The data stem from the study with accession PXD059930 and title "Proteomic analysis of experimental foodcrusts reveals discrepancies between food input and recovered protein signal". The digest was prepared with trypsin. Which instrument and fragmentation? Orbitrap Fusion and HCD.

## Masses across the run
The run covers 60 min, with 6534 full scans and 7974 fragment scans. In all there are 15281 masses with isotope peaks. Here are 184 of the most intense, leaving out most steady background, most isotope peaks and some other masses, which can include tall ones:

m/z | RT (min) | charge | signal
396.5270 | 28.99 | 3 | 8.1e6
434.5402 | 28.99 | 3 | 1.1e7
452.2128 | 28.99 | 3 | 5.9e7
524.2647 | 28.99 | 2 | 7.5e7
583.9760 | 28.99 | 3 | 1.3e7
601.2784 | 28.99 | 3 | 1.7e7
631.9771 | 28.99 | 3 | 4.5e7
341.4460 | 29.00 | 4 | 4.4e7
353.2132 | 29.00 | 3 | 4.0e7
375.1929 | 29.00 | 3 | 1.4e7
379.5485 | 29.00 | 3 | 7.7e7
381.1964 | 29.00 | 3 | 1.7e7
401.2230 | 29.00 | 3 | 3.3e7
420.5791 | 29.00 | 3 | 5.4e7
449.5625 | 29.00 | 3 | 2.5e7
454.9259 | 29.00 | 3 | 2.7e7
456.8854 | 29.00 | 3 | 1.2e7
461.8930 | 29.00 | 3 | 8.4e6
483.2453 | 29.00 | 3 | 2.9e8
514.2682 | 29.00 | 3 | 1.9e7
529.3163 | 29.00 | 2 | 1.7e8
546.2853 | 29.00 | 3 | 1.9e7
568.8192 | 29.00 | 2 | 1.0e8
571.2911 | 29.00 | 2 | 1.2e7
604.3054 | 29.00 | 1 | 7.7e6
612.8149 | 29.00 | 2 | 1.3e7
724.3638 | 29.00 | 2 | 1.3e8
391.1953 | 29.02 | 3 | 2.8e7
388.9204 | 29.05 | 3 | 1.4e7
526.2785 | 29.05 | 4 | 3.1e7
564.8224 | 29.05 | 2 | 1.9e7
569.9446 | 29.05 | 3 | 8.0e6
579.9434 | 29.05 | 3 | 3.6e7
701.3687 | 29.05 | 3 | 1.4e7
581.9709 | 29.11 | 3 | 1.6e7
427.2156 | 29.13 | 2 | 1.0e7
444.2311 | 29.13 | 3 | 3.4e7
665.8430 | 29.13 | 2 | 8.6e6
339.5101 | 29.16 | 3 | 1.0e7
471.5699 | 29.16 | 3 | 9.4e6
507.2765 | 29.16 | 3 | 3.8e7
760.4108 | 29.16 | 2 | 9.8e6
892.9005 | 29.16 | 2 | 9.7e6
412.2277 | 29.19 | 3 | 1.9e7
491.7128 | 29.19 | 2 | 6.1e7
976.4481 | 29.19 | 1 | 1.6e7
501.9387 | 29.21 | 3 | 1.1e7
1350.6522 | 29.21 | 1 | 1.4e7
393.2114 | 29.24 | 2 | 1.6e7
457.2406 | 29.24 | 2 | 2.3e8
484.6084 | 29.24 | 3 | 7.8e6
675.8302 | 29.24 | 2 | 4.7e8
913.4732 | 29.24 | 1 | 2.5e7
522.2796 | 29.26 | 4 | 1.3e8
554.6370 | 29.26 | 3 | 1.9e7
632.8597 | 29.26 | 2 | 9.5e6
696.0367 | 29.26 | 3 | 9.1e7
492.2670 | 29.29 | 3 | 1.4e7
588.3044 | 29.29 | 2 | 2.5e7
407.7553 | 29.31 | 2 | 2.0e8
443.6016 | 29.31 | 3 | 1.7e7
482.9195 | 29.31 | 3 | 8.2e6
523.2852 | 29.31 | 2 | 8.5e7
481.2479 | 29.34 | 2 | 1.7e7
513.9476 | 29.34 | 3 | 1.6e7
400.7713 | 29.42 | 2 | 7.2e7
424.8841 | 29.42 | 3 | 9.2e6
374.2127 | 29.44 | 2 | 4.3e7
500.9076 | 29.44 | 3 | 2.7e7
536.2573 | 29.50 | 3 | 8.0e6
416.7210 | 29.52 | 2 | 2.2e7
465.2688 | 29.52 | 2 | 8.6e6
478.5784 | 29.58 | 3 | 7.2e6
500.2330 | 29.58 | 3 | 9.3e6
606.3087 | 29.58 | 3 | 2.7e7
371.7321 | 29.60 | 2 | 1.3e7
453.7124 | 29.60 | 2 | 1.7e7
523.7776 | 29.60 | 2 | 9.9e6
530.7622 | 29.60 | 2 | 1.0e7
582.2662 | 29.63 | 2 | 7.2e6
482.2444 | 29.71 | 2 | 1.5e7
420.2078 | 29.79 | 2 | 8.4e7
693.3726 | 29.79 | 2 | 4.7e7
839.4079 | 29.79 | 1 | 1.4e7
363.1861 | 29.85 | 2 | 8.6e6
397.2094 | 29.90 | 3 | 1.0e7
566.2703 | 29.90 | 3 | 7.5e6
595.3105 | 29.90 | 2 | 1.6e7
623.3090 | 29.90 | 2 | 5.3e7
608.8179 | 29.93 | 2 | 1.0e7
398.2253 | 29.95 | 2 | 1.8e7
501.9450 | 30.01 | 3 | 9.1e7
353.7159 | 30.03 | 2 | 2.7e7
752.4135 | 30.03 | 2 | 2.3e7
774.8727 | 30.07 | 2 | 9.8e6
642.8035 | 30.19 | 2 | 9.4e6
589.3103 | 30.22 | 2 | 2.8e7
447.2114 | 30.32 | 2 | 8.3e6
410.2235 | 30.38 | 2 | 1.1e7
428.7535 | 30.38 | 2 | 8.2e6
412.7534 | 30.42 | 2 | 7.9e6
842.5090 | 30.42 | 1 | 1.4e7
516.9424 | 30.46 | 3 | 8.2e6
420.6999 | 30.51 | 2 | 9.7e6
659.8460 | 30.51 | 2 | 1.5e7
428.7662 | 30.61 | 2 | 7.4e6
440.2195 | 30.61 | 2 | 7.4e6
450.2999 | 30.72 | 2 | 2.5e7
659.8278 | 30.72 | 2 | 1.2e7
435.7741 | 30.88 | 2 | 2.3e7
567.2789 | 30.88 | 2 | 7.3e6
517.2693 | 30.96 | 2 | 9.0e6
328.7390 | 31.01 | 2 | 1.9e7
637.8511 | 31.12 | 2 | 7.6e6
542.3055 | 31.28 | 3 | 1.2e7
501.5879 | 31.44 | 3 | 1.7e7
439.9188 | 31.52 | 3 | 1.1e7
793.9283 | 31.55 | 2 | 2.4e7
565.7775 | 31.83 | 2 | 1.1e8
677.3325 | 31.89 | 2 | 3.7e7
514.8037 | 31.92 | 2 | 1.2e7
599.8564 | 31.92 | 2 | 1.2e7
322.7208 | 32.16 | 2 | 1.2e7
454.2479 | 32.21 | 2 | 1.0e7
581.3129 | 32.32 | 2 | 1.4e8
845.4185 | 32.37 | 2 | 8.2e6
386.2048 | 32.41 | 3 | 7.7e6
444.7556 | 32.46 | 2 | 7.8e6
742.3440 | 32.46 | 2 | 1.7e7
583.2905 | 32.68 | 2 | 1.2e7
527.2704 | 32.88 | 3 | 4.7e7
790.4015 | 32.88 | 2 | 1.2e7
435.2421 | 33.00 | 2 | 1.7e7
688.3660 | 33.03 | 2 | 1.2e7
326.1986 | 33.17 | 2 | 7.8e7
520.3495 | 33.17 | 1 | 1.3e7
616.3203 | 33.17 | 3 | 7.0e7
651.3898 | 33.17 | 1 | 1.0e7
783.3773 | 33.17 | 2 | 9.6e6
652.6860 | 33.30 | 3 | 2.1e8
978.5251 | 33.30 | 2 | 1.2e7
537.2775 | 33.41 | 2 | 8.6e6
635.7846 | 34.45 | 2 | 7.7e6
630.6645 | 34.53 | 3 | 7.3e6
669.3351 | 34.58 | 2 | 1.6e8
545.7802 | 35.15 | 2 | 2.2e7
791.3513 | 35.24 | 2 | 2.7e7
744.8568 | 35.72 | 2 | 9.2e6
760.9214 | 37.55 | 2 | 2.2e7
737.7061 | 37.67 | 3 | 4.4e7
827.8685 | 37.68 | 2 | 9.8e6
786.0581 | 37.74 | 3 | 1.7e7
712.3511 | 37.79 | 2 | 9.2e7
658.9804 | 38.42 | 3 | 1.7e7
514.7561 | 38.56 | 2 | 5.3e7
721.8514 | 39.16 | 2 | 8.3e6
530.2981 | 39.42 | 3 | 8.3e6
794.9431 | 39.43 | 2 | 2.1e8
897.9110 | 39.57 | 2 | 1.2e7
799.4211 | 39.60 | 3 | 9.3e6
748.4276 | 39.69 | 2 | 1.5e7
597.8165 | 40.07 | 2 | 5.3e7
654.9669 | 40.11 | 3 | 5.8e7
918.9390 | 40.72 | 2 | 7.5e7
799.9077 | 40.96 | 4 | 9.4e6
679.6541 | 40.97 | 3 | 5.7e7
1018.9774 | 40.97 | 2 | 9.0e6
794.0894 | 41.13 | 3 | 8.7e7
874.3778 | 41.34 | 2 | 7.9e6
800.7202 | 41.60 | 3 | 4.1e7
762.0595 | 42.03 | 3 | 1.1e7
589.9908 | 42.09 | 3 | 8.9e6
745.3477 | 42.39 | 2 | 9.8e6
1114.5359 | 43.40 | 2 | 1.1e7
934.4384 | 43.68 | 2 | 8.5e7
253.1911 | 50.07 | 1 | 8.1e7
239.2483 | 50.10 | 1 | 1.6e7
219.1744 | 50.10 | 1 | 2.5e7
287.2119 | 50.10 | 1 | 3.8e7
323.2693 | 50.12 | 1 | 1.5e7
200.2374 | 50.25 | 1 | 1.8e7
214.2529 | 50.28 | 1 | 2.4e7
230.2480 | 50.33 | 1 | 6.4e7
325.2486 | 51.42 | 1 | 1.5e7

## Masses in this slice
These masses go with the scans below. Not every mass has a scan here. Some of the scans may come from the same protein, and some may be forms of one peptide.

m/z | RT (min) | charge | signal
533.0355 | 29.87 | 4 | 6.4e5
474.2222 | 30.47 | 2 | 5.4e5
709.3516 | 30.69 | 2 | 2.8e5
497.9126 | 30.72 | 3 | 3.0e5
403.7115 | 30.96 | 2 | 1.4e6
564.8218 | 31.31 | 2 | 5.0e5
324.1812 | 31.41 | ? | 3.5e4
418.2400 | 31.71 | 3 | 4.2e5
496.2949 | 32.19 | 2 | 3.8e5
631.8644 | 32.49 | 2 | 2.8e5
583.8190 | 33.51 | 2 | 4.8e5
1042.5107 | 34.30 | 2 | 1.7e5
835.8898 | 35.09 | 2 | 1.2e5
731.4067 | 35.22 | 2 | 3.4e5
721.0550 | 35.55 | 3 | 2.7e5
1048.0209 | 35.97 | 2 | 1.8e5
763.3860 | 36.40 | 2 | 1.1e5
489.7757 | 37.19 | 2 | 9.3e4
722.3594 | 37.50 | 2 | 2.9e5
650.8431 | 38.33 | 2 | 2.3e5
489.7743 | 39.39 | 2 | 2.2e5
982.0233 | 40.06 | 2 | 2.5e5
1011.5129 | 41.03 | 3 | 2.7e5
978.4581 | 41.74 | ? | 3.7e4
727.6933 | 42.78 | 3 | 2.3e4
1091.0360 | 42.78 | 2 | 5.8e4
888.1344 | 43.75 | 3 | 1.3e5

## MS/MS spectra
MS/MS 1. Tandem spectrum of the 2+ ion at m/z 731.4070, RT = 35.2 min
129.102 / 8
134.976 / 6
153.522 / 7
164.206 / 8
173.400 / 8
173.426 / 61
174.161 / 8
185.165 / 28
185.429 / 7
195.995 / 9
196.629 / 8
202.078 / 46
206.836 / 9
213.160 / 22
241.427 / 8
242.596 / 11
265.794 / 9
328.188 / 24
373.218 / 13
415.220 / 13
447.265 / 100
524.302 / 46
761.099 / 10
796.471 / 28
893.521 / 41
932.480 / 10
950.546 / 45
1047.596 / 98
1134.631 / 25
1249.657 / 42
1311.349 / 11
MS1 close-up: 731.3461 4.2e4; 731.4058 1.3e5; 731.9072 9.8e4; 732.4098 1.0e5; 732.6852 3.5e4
Peptide: VLDSPGPPVNLTPR
ID confidence: 99%
Other possibilities: -
Peak labels:
y3 373.218
y7 796.471
y8 893.521
y8 2+ 447.265
y9 950.546
y10 1047.596
y10 2+ 524.302
y11 1134.631
y12 1249.657
b2 213.160
b3 328.188
b4 415.220
a2 185.165

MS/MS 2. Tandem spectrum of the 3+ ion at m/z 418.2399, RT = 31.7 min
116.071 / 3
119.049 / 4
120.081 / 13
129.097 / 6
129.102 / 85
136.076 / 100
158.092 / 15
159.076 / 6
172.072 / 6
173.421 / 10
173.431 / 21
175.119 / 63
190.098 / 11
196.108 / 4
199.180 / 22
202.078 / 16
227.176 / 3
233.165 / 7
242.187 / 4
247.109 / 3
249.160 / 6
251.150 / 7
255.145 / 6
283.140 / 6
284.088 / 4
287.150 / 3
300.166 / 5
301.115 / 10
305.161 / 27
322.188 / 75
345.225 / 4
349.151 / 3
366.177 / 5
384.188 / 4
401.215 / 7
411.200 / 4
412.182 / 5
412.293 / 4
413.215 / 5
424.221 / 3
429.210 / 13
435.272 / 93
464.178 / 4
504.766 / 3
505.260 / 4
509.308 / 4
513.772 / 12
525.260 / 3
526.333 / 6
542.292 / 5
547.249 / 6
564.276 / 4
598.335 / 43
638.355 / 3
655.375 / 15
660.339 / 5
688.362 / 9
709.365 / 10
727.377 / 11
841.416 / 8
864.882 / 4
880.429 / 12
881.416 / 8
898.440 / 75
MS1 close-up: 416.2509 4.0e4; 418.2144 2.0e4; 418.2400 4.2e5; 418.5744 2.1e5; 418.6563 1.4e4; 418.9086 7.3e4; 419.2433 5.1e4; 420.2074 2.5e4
Peptide: LIKGNEYIFR
ID confidence: 50%
Other possibilities: LLKGNEYIFR - 50%
The I/L forms fit the peaks equally well.
Peak labels (first sequence):
y1 175.119
y2 322.188
y3 435.272
y4 598.335
y5 727.377
y6 841.416
y7 898.440
y8 2+ 513.772
b2 227.176
b4 412.293
b5 526.333
b6 655.375
y1-NH3 158.092
y2-NH3 305.161
y5-H2O 709.365
y7-H2O 880.429
y7-NH3 881.416
y8-H2O 2+ 504.766
y8-NH3 2+ 505.260
b5-NH3 509.308
b6-NH3 638.355
b7-NH3 2+ 401.215
a2 199.180
int(GN) 172.072
int(IK) 242.187
int(KGN) 300.166
int(GNE) 301.115
int(YIF) 424.221
int(KGNE) 429.210
int(GNEY) 464.178
F immonium 120.081
Y immonium 136.076

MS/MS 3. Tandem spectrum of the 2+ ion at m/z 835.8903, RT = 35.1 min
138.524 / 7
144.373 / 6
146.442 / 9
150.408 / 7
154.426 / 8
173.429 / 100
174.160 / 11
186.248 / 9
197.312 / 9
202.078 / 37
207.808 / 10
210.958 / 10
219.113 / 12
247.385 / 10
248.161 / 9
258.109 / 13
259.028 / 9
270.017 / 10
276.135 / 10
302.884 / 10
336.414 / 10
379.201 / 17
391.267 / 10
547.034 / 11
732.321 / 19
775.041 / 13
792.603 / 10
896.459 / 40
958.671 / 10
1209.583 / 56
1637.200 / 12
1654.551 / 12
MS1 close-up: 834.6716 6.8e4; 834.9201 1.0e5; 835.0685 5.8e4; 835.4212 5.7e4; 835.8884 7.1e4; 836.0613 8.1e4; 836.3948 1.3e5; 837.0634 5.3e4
Peptide: AGFGEPSEPSAYVMTK
ID confidence: 90%
Other possibilities: -
Peak labels:
y2 248.161
y3 379.201
y8 896.459
y11 1209.583
b3 276.135

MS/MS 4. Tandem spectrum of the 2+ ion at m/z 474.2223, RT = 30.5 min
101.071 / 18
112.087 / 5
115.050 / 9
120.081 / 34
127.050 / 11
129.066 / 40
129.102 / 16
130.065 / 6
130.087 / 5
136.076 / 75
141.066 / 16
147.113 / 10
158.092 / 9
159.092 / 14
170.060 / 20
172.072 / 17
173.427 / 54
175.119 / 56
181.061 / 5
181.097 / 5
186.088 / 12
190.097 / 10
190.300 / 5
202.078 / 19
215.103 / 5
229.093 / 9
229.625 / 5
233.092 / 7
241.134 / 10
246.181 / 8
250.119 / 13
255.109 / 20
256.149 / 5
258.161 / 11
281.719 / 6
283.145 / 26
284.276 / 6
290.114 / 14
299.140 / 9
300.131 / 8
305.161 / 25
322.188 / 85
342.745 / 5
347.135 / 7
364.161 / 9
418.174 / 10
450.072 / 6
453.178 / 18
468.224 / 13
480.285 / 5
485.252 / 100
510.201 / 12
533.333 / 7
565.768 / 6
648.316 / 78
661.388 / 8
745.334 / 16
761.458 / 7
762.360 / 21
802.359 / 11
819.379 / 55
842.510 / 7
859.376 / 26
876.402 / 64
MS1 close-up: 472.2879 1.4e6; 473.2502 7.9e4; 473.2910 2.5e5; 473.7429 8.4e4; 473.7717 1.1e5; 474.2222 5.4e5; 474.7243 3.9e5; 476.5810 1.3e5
Peptide: AGGNYYFR
ID confidence: 99%
Other possibilities: -
Peak labels:
y1 175.119
y2 322.188
y3 485.252
y4 648.316
y5 762.360
y6 819.379
y7 876.402
b2 129.066
b3 186.088
b4 300.131
y2-NH3 305.161
y3-NH3 468.224
y5-NH3 745.334
y6-NH3 802.359
y7-NH3 859.376
a2 101.071
a3 158.092
int(GG) 115.050
int(GN) 172.072
int(GGN) 229.093
R-NH3 immonium 112.087
F immonium 120.081
Y immonium 136.076

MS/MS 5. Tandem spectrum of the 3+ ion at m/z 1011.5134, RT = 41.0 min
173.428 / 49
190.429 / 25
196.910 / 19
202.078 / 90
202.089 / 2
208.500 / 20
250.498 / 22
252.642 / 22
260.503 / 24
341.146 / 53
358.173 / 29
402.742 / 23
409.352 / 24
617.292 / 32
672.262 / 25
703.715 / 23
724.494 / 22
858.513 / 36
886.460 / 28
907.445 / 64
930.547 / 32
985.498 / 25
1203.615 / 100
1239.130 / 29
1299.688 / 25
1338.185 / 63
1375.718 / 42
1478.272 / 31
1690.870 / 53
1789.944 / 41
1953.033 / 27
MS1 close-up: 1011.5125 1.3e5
Peptide: ASQAPTAPENLYVTDVSADTASLAWTKPK
ID confidence: 90%
Other possibilities: -
Peak labels:
y8 930.547
y13 1375.718
y16 1690.870
y17 1789.944
y18 1953.033
y22 2+ 1203.615
y23 2+ 1239.130
y25 2+ 1338.185
b4 358.173
y17-H2O 2+ 886.460
b4-NH3 341.146
int(PENLY) 617.292

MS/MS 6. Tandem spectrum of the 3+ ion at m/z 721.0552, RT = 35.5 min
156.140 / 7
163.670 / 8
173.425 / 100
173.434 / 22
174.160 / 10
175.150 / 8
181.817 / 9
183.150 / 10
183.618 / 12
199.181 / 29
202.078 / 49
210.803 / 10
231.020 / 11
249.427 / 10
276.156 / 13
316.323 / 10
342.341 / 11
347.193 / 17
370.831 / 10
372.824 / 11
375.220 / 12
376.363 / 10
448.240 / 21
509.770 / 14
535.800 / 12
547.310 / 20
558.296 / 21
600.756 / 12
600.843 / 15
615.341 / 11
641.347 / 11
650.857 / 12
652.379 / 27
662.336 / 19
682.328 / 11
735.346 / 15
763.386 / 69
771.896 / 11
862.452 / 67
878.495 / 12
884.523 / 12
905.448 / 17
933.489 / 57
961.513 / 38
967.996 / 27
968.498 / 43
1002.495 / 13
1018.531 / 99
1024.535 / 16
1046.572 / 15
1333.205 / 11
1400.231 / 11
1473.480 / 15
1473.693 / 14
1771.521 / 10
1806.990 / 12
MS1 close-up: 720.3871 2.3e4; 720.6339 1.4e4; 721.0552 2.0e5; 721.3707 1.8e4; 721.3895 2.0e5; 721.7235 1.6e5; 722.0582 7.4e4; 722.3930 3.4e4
Peptide: ILDRPGPPDGPLAVTDVTAEK
ID confidence: 99%
Other possibilities: -
Peak labels:
y2 276.156
y3 347.193
y4 448.240
y5 547.310
y6 662.336
y7 763.386
y8 862.452
y9 933.489
y10 1046.572
y19 2+ 967.996
y20 2+ 1024.535
b6 652.379
b7 2+ 375.220
b9 961.513
b10 1018.531
b10 2+ 509.770
b11 2+ 558.296
b13-H2O 2+ 641.347
a2 199.181
y19 2+ isotope 968.498

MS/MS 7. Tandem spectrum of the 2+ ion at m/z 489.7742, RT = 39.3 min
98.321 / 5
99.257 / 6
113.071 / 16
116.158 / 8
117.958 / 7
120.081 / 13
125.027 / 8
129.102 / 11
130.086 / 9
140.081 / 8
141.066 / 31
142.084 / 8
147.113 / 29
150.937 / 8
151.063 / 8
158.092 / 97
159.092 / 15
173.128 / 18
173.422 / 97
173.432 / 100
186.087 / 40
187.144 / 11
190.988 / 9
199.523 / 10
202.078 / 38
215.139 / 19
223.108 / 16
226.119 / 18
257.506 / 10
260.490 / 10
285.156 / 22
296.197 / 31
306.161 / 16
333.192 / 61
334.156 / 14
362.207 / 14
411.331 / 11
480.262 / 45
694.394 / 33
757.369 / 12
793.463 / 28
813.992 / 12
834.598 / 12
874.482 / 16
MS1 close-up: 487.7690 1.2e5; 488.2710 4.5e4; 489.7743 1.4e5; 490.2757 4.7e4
Peptide: NAVTIFWK
ID confidence: 98%
Other possibilities: -
Peak labels:
y1 147.113
y2 333.192
y3 480.262
y5 694.394
y6 793.463
b2 186.087
b3 285.156
y1-H2O 129.102
y1-NH3 130.086
a2 158.092
int(TIF) 362.207
F immonium 120.081
W immonium 159.092

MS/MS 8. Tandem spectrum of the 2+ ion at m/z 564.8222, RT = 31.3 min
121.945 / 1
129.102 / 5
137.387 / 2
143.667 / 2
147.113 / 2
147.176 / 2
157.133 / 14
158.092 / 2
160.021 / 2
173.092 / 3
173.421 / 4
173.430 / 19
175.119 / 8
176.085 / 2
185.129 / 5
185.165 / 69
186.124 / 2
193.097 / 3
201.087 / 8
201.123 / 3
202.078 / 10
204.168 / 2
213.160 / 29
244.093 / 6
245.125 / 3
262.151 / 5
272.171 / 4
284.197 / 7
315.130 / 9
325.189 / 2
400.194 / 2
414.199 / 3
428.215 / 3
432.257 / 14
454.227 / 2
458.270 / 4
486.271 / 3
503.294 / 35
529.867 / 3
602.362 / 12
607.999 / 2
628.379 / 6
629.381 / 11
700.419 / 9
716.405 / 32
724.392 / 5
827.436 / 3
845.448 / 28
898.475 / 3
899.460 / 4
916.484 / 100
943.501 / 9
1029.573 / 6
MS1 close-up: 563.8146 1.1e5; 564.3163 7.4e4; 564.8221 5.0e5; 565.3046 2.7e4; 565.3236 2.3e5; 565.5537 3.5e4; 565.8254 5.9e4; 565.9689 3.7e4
Peptide: VIAENVAGLSR
ID confidence: 99%
Other possibilities: -
Peak labels:
y1 175.119
y2 262.151
y4 432.257
y5 503.294
y6 602.362
y7 716.405
y8 845.448
y9 916.484
y10 1029.573
b2 213.160
b3 284.197
y1-NH3 158.092
y2-NH3 245.125
y5-NH3 486.271
y8-H2O 827.436
y9-H2O 898.475
y9-NH3 899.460
a2 185.165
int(IA-CO) 157.133
int(AE-CO) 173.092
int(IA) 185.129
int(AE) 201.087
int(LS) 201.123
int(EN) 244.093
int(AEN) 315.130
int(AENV) 414.199
int(IAEN) 428.215

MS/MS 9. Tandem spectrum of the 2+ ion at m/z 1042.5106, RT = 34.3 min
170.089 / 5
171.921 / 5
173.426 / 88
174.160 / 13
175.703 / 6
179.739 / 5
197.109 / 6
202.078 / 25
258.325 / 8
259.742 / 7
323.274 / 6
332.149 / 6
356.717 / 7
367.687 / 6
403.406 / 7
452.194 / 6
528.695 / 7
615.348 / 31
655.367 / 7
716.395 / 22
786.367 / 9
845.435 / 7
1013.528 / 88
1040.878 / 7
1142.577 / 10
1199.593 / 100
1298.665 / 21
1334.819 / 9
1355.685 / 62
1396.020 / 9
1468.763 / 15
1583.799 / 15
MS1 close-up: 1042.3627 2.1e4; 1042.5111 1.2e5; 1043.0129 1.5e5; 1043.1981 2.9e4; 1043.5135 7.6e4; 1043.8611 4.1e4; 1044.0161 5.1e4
Peptide: VSAENDLGVGEPAETPETIR
ID confidence: 99%
Other possibilities: -
Peak labels:
y5 615.348
y6 716.395
y7 845.435
y9 1013.528
y10 1142.577
y11 1199.593
y12 1298.665
y13 1355.685
y14 1468.763
y15 1583.799
b8 786.367

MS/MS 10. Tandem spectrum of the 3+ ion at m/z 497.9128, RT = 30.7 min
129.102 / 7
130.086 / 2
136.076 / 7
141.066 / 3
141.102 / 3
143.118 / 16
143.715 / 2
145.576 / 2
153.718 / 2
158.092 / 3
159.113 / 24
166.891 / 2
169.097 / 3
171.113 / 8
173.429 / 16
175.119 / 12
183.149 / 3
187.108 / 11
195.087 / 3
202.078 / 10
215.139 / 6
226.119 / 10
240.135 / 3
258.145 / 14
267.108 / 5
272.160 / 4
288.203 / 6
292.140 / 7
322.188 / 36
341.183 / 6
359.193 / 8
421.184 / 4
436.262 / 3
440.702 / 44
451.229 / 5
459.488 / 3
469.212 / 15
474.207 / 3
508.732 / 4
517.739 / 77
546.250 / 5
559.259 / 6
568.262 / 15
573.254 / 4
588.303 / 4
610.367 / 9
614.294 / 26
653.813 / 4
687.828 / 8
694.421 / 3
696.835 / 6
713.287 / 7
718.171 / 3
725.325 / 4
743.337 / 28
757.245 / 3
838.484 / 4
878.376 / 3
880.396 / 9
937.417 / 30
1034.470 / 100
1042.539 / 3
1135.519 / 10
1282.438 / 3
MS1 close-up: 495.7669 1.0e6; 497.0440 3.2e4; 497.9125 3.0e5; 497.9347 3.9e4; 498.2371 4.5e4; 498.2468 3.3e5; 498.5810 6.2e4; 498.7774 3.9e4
Peptide: VSGLTPGHEYEFR
ID confidence: 99%
Other possibilities: -
Peak labels:
y1 175.119
y2 322.188
y3 451.229
y3 2+ 226.119
y4 614.294
y5 743.337
y6 880.396
y6 2+ 440.702
y7 937.417
y7 2+ 469.212
y8 1034.470
y8 2+ 517.739
y9 1135.519
y9 2+ 568.262
y12 2+ 696.835
b2 187.108
y1-NH3 158.092
y5-H2O 725.325
y8-H2O 2+ 508.732
y9-H2O 2+ 559.259
y12-H2O 2+ 687.828
b2-H2O 169.097
a2 159.113
int(GL-CO) 143.118
int(GL) 171.113
int(GH) 195.087
int(LT) 215.139
int(SGL-H2O) 240.135
int(SGL) 258.145
int(HE) 267.108
int(GLT) 272.160
int(PGH) 292.140
int(SGLT) 359.193
int(PGHE) 421.184
int(PGHEYE) 713.287
Y immonium 136.076

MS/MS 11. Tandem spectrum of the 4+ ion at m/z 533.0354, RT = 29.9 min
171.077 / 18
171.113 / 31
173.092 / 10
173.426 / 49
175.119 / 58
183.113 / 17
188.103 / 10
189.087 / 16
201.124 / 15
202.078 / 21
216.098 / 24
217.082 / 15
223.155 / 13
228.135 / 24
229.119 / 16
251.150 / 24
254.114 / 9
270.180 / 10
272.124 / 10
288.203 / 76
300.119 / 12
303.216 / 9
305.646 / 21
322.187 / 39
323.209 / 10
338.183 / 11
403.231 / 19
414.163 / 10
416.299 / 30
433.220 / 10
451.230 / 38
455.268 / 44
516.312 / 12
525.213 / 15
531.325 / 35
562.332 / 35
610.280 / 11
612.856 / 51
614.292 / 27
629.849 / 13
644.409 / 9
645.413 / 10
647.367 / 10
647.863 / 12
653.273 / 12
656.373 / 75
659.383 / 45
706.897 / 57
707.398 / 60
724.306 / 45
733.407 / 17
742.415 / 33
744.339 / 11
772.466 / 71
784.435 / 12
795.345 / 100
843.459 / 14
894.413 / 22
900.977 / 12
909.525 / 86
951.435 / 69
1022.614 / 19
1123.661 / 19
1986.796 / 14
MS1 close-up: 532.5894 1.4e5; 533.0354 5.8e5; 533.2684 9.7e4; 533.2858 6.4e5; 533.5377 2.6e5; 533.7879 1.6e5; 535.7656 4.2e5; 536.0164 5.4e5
Peptide: INTDTTATSTTLHINEIKR
ID confidence: 99%
Other possibilities: -
Peak labels:
y1 175.119
y2 303.216
y3 416.299
y5 659.383
y6 772.466
y7 909.525
y7 2+ 455.268
y8 1022.614
y9 1123.661
y9 2+ 562.332
y10 2+ 612.856
y11 2+ 656.373
y12 2+ 706.897
y13 2+ 742.415
y15 2+ 843.459
y16 2+ 900.977
b2 228.135
y11-H2O 2+ 647.367
y11-NH3 2+ 647.863
y13-H2O 2+ 733.407
int(TS-H2O) 171.077
int(TA) 173.092
int(NT-CO) 188.103
int(TS) 189.087
int(NT) 216.098
int(TD) 217.082
int(LH-CO) 223.155
int(LH) 251.150
y12 2+ isotope 707.398

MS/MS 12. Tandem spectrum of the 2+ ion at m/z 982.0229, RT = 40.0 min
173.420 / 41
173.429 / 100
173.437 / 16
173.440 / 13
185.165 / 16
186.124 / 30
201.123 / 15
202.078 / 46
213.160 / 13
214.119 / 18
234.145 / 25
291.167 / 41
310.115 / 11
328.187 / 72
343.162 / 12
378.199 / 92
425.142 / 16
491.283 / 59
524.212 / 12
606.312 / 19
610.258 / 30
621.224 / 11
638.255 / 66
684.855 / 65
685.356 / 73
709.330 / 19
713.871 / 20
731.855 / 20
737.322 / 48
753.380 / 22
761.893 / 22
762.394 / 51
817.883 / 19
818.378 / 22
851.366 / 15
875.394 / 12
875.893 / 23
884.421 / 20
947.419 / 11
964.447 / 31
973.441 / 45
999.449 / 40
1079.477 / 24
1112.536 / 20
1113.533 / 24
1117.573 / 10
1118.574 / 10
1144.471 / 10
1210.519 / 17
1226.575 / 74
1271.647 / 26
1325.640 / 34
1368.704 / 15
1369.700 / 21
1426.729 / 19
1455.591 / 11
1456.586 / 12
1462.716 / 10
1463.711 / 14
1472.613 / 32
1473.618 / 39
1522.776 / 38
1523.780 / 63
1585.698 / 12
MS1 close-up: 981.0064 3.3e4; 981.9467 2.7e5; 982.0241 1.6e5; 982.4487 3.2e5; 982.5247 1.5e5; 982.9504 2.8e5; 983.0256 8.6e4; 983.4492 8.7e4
Peptide: VLDIPGPPGPIEASSVSAEK
ID confidence: 90%
Other possibilities: -
Peak labels:
y11 1117.573
y13 1271.647
y14 1368.704
y14 2+ 684.855
y16 1522.776
y16 2+ 761.893
b2 213.160
b3 328.187
y16-NH3 2+ 753.380
a2 185.165
y14 2+ isotope 685.356
y11 isotope 1118.574
y14 isotope 1369.700
y16 isotope 1523.780

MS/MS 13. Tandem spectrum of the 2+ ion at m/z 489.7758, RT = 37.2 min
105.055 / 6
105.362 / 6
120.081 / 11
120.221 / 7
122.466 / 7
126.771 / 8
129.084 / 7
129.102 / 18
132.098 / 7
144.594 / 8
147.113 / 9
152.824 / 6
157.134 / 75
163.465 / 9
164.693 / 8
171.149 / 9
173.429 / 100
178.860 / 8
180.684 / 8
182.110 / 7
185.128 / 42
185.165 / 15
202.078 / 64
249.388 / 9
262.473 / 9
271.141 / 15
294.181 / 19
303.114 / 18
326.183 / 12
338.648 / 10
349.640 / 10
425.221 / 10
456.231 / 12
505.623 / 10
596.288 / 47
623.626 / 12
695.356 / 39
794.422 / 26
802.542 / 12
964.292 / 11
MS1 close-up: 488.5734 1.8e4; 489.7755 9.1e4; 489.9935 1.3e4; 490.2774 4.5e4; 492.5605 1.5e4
Peptide: ALVVGNMFK
ID confidence: 99%
Other possibilities: -
Peak labels:
y1 147.113
y2 294.181
y3 425.221
y5 596.288
y6 695.356
y7 794.422
b2 185.128
y1-H2O 129.102
a2 157.134
int(VGN) 271.141
int(GNM) 303.114
F immonium 120.081

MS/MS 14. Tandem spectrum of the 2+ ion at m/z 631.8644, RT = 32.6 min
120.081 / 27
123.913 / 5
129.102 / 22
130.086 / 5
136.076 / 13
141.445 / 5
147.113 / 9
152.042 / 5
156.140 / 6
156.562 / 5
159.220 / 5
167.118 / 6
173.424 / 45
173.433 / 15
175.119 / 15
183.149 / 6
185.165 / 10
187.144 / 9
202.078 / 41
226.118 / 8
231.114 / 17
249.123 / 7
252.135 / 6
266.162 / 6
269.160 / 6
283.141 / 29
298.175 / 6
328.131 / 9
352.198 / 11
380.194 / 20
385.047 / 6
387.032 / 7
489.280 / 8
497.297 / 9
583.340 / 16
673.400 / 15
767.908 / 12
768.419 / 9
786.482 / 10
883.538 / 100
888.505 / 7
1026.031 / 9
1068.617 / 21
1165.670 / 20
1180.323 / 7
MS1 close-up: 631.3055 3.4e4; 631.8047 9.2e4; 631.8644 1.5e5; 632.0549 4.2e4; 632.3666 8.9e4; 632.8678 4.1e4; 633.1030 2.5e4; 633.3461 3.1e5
Peptide: PPGQPIALNVTR
ID confidence: 99%
Other possibilities: -
Peak labels:
y1 175.119
y4 489.280
y6 673.400
y7 786.482
y8 883.538
y10 1068.617
y11 1165.670
y11 2+ 583.340
b3 252.135
b4 380.194
y9-H2O 2+ 497.297
a2 167.118
a4 352.198
int(PGQ) 283.141

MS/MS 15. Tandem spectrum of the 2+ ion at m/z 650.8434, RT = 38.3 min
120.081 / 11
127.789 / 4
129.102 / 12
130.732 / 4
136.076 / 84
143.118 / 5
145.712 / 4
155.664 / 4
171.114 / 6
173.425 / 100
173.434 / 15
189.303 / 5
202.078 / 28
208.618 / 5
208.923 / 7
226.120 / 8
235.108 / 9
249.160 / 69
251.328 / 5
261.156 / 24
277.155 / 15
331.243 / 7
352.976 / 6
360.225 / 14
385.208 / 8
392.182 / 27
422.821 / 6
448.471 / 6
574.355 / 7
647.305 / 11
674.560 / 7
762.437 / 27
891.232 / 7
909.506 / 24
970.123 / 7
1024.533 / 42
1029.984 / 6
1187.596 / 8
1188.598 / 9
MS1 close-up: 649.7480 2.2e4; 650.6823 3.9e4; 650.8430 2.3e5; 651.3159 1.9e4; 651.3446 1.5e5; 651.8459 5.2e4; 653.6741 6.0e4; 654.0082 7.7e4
Peptide: LYDFSTTLVNK
ID confidence: 99%
Other possibilities: -
Peak labels:
y2 261.156
y3 360.225
y5 574.355
y7 762.437
y8 909.506
y9 1024.533
y10 1187.596
b2 277.155
b3 392.182
y1-H2O 129.102
a2 249.160
int(FS) 235.108
F immonium 120.081
Y immonium 136.076
y10 isotope 1188.598

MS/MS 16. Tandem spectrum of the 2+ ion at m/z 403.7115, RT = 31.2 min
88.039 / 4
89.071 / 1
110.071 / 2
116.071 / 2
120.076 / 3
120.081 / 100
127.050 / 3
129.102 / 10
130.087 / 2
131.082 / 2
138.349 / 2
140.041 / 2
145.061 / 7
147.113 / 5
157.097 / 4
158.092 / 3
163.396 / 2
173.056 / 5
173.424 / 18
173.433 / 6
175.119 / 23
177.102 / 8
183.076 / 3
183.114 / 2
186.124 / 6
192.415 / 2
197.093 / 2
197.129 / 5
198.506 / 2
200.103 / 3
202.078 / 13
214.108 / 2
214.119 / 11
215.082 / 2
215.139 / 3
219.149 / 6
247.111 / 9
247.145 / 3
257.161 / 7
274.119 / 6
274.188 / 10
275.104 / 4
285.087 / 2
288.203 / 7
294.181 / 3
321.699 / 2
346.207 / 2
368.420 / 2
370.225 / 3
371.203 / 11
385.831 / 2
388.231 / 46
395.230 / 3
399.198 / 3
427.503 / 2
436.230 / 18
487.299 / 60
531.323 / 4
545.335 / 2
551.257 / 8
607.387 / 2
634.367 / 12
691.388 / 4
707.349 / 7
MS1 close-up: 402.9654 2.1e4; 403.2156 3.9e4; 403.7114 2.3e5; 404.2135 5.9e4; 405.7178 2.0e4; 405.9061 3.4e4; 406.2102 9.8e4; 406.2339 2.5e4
Peptide: DGFVNVR
ID confidence: 98%
Other possibilities: -
Peak labels:
y1 175.119
y2 274.188
y3 388.231
y4 487.299
y5 634.367
y6 691.388
b2 173.056
y1-NH3 158.092
y2-NH3 257.161
y3-NH3 371.203
a1 88.039
a2 145.061
int(VN-CO) 186.124
int(VN) 214.119
int(FV-CO) 219.149
int(FV) 247.145
F immonium 120.081

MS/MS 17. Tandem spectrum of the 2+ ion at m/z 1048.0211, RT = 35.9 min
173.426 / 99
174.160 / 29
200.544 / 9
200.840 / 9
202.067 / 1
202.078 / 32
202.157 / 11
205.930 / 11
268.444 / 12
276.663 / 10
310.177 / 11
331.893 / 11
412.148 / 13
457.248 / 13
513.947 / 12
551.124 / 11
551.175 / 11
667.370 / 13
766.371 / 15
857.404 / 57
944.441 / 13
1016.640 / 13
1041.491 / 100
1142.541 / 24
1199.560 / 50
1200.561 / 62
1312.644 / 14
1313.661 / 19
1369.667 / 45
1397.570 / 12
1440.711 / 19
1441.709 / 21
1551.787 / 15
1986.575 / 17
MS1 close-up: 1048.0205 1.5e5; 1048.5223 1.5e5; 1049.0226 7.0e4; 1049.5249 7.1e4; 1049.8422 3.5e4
Peptide: IIAENNAGLGTPSPSSEFYK
ID confidence: 99%
Other possibilities: -
Peak labels:
y2 310.177
y3 457.248
y7 857.404
y8 944.441
y9 1041.491
y10 1142.541
y11 1199.560
y12 1312.644
y13 1369.667
y14 1440.711
b8-NH3 766.371
y11 isotope 1200.561
y14 isotope 1441.709

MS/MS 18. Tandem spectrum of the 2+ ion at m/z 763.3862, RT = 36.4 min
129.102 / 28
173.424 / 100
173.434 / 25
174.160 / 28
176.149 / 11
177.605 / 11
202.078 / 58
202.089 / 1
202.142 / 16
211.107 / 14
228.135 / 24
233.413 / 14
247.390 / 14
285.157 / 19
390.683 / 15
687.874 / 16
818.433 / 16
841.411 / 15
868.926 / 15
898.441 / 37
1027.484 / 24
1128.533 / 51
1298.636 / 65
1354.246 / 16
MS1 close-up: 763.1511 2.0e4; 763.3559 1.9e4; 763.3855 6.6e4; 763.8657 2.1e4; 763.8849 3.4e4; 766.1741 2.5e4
Peptide: VQGLTEGVQYEFR
ID confidence: 99%
Other possibilities: -
Peak labels:
y6 841.411
y7 898.441
y8 1027.484
y9 1128.533
y11 1298.636
b2 228.135
b3 285.157
b2-NH3 211.107

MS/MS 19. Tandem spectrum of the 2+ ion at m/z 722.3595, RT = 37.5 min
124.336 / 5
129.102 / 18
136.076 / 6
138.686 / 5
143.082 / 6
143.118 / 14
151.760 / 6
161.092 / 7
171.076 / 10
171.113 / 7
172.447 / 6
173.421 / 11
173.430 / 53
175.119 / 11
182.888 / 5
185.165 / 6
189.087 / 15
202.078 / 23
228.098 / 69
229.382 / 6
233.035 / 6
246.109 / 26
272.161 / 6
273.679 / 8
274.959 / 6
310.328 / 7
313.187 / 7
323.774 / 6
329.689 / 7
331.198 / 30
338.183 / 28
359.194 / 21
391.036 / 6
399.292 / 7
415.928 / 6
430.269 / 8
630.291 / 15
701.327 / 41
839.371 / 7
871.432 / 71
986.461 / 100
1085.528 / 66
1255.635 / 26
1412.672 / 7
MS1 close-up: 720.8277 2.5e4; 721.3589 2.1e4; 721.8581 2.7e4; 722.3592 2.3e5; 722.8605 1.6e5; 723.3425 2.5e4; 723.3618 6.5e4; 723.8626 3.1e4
Peptide: STGLVDGIAYEYR
ID confidence: 99%
Other possibilities: -
Peak labels:
y1 175.119
y2 338.183
y4 630.291
y5 701.327
y7 871.432
y8 986.461
y9 1085.528
y11 1255.635
b2 189.087
b3 246.109
b4 359.194
b2-H2O 171.076
b3-H2O 228.098
a2 161.092
a4 331.198
int(GL-CO) 143.118
int(GL) 171.113
int(TGL) 272.161
Y immonium 136.076

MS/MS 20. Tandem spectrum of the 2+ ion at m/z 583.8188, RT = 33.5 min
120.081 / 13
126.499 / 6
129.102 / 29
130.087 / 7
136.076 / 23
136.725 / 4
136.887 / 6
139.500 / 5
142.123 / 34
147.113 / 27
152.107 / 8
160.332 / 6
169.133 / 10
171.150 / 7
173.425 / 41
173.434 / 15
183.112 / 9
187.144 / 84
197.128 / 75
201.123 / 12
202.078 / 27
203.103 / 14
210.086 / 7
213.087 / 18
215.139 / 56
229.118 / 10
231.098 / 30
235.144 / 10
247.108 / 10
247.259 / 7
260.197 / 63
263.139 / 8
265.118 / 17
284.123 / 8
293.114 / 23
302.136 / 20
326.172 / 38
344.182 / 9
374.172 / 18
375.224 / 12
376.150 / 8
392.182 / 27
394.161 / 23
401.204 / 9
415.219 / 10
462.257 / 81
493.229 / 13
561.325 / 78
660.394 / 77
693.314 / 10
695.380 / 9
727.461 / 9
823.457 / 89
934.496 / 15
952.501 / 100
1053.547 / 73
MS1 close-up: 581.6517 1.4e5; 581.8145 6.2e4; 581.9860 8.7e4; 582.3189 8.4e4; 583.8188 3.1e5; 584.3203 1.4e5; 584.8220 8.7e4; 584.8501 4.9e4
Peptide: ITEYVVSDLK
ID confidence: 99%
Other possibilities: -
Peak labels:
y1 147.113
y2 260.197
y3 375.224
y4 462.257
y5 561.325
y6 660.394
y7 823.457
y8 952.501
y9 1053.547
b2 215.139
b3 344.182
y1-H2O 129.102
y1-NH3 130.087
y8-H2O 934.496
b2-H2O 197.128
b3-H2O 326.172
a2 187.144
int(DL-CO) 201.123
int(TE-CO) 203.103
int(TE-H2O) 213.087
int(DL) 229.118
int(TE) 231.098
int(YV-CO) 235.144
int(YV) 263.139
int(EY-CO) 265.118
int(VSD-H2O) 284.123
int(EY) 293.114
int(VSD) 302.136
int(EYV-H2O) 374.172
int(TEY-H2O) 376.150
int(EYV) 392.182
int(TEY) 394.161
int(VVSD) 401.204
int(VSDL) 415.219
int(TEYV) 493.229
Y immonium 136.076

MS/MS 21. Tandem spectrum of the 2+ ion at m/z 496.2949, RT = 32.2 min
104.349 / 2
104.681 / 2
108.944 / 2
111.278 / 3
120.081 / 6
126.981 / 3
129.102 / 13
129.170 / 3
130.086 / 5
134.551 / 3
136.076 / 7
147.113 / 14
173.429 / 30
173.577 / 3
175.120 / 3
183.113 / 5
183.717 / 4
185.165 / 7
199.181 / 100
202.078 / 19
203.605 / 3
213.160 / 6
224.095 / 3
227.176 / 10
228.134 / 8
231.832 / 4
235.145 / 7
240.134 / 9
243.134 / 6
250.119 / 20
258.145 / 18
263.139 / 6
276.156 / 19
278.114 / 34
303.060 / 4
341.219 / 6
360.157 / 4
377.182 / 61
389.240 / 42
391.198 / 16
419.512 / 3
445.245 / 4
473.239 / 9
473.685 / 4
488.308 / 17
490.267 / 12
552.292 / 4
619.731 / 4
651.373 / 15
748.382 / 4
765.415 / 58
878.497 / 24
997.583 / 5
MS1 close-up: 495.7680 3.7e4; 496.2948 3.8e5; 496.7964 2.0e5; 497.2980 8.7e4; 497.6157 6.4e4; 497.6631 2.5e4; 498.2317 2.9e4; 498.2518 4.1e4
Peptide: IINYVIEK
ID confidence: 99%
Other possibilities: -
Peak labels:
y1 147.113
y2 276.156
y3 389.240
y4 488.308
y5 651.373
y6 765.415
y7 878.497
b2 227.176
b3 341.219
y1-H2O 129.102
y1-NH3 130.086
y2-H2O 258.145
y6-NH3 748.382
a2 199.181
int(VI-CO) 185.165
int(VI) 213.160
int(IN) 228.134
int(YV-CO) 235.145
int(IE) 243.134
int(NY-CO) 250.119
int(YV) 263.139
int(NY) 278.114
int(NYV) 377.182
int(INY) 391.198
int(INYV) 490.267
Y immonium 136.076

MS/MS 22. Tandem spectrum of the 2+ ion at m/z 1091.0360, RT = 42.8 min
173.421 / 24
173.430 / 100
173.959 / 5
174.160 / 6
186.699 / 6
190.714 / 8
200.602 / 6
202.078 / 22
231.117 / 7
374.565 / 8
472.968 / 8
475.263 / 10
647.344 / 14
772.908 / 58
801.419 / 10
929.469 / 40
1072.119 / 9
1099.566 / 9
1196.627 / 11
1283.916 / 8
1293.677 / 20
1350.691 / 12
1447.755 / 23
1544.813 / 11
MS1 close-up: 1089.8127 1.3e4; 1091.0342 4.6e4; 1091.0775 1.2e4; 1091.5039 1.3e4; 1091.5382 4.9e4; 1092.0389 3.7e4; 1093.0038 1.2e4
Peptide: MVDSFGPPGPPGIPEIDNVSR
ID confidence: 99%
Other possibilities: -
Peak labels:
y4 475.263
y8 929.469
y10 1099.566
y11 1196.627
y12 1293.677
y12 2+ 647.344
y13 1350.691
y14 1447.755
y15 1544.813
y15 2+ 772.908
y16 2+ 801.419
b2 231.117

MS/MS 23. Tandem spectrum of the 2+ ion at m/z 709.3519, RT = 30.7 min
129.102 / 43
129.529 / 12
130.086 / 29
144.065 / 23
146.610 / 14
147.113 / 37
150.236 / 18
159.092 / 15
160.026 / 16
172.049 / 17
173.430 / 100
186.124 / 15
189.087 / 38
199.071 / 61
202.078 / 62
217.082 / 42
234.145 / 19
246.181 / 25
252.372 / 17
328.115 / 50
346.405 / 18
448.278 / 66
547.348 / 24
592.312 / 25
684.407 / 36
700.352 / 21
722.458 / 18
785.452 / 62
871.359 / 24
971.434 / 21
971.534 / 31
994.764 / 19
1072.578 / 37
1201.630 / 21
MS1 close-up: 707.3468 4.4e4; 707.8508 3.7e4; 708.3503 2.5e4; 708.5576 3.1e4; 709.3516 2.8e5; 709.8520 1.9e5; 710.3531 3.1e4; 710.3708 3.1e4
Peptide: DTETWTHVTTVK
ID confidence: 99%
Other possibilities: -
Peak labels:
y1 147.113
y2 246.181
y4 448.278
y5 547.348
y6 684.407
y7 785.452
y8 971.534
y9 1072.578
y10 1201.630
b2 217.082
b7 871.359
y1-H2O 129.102
y1-NH3 130.086
y10-H2O 2+ 592.312
b2-H2O 199.071
b3-H2O 328.115
a2 189.087
precursor-H2O 2+ 700.352
W immonium 159.092

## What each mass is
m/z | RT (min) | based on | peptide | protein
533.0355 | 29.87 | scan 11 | INTDTTATSTTLHINEIKR | ttn.2
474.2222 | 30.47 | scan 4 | AGGNYYFR | ttn.2
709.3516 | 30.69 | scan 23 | DTETWTHVTTVK | ttn.2
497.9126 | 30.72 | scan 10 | VSGLTPGHEYEFR | ttn.2
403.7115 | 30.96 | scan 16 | DGFVNVR | ttn.2
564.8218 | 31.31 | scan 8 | VIAENVAGLSR | ttn.2
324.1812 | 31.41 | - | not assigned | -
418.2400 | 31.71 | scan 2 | LIKGNEYIFR (I or L uncertain) | ttn.2
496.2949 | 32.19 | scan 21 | IINYVIEK | ttn.2
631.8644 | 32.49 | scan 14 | PPGQPIALNVTR | ttn.2
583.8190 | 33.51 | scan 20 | ITEYVVSDLK | ttn.2
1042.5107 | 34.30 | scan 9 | VSAENDLGVGEPAETPETIR | ttn.2
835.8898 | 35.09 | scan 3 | AGFGEPSEPSAYVMTK | ttn.2
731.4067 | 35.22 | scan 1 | VLDSPGPPVNLTPR | ttn.2
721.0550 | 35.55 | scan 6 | ILDRPGPPDGPLAVTDVTAEK | ttn.2
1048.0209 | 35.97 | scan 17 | IIAENNAGLGTPSPSSEFYK | ttn.2
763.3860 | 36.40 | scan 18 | VQGLTEGVQYEFR | ttn.2
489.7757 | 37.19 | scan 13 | ALVVGNMFK | ttn.2
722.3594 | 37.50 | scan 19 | STGLVDGIAYEYR | ttn.2
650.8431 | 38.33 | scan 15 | LYDFSTTLVNK | ttn.2
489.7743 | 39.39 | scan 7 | NAVTIFWK | ttn.2
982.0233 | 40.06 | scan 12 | VLDIPGPPGPIEASSVSAEK | ttn.2
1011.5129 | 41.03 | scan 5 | ASQAPTAPENLYVTDVSADTASLAWTKPK | ttn.2
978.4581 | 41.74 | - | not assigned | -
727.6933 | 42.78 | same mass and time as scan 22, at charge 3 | MVDSFGPPGPPGIPEIDNVSR | ttn.2
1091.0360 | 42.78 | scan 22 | MVDSFGPPGPPGIPEIDNVSR | ttn.2
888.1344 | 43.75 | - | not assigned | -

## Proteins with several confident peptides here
- Scans 1, 2, 3, 4, 5, 6, 7, 8, 9, 10, 11, 12, 13, 14, 15, 16, 17, 18, 19, 20, 21, 22 and 23: 23 peptides of Titin isoform X1 (ttn.2, A0A1S3PNJ9, Salmo salar). These scans cover residues 18914-18933, 18981-18990, 19010-19038, 19078-19090, 19097-19112, 19173-19190, 19303-19323, 19345-19352, 19387-19435, 19453-19464, 19558-19576, 19757-19789, 19805-19816, 19958-19968, 19997-20017 and 20162-20194 of its 31676 residues.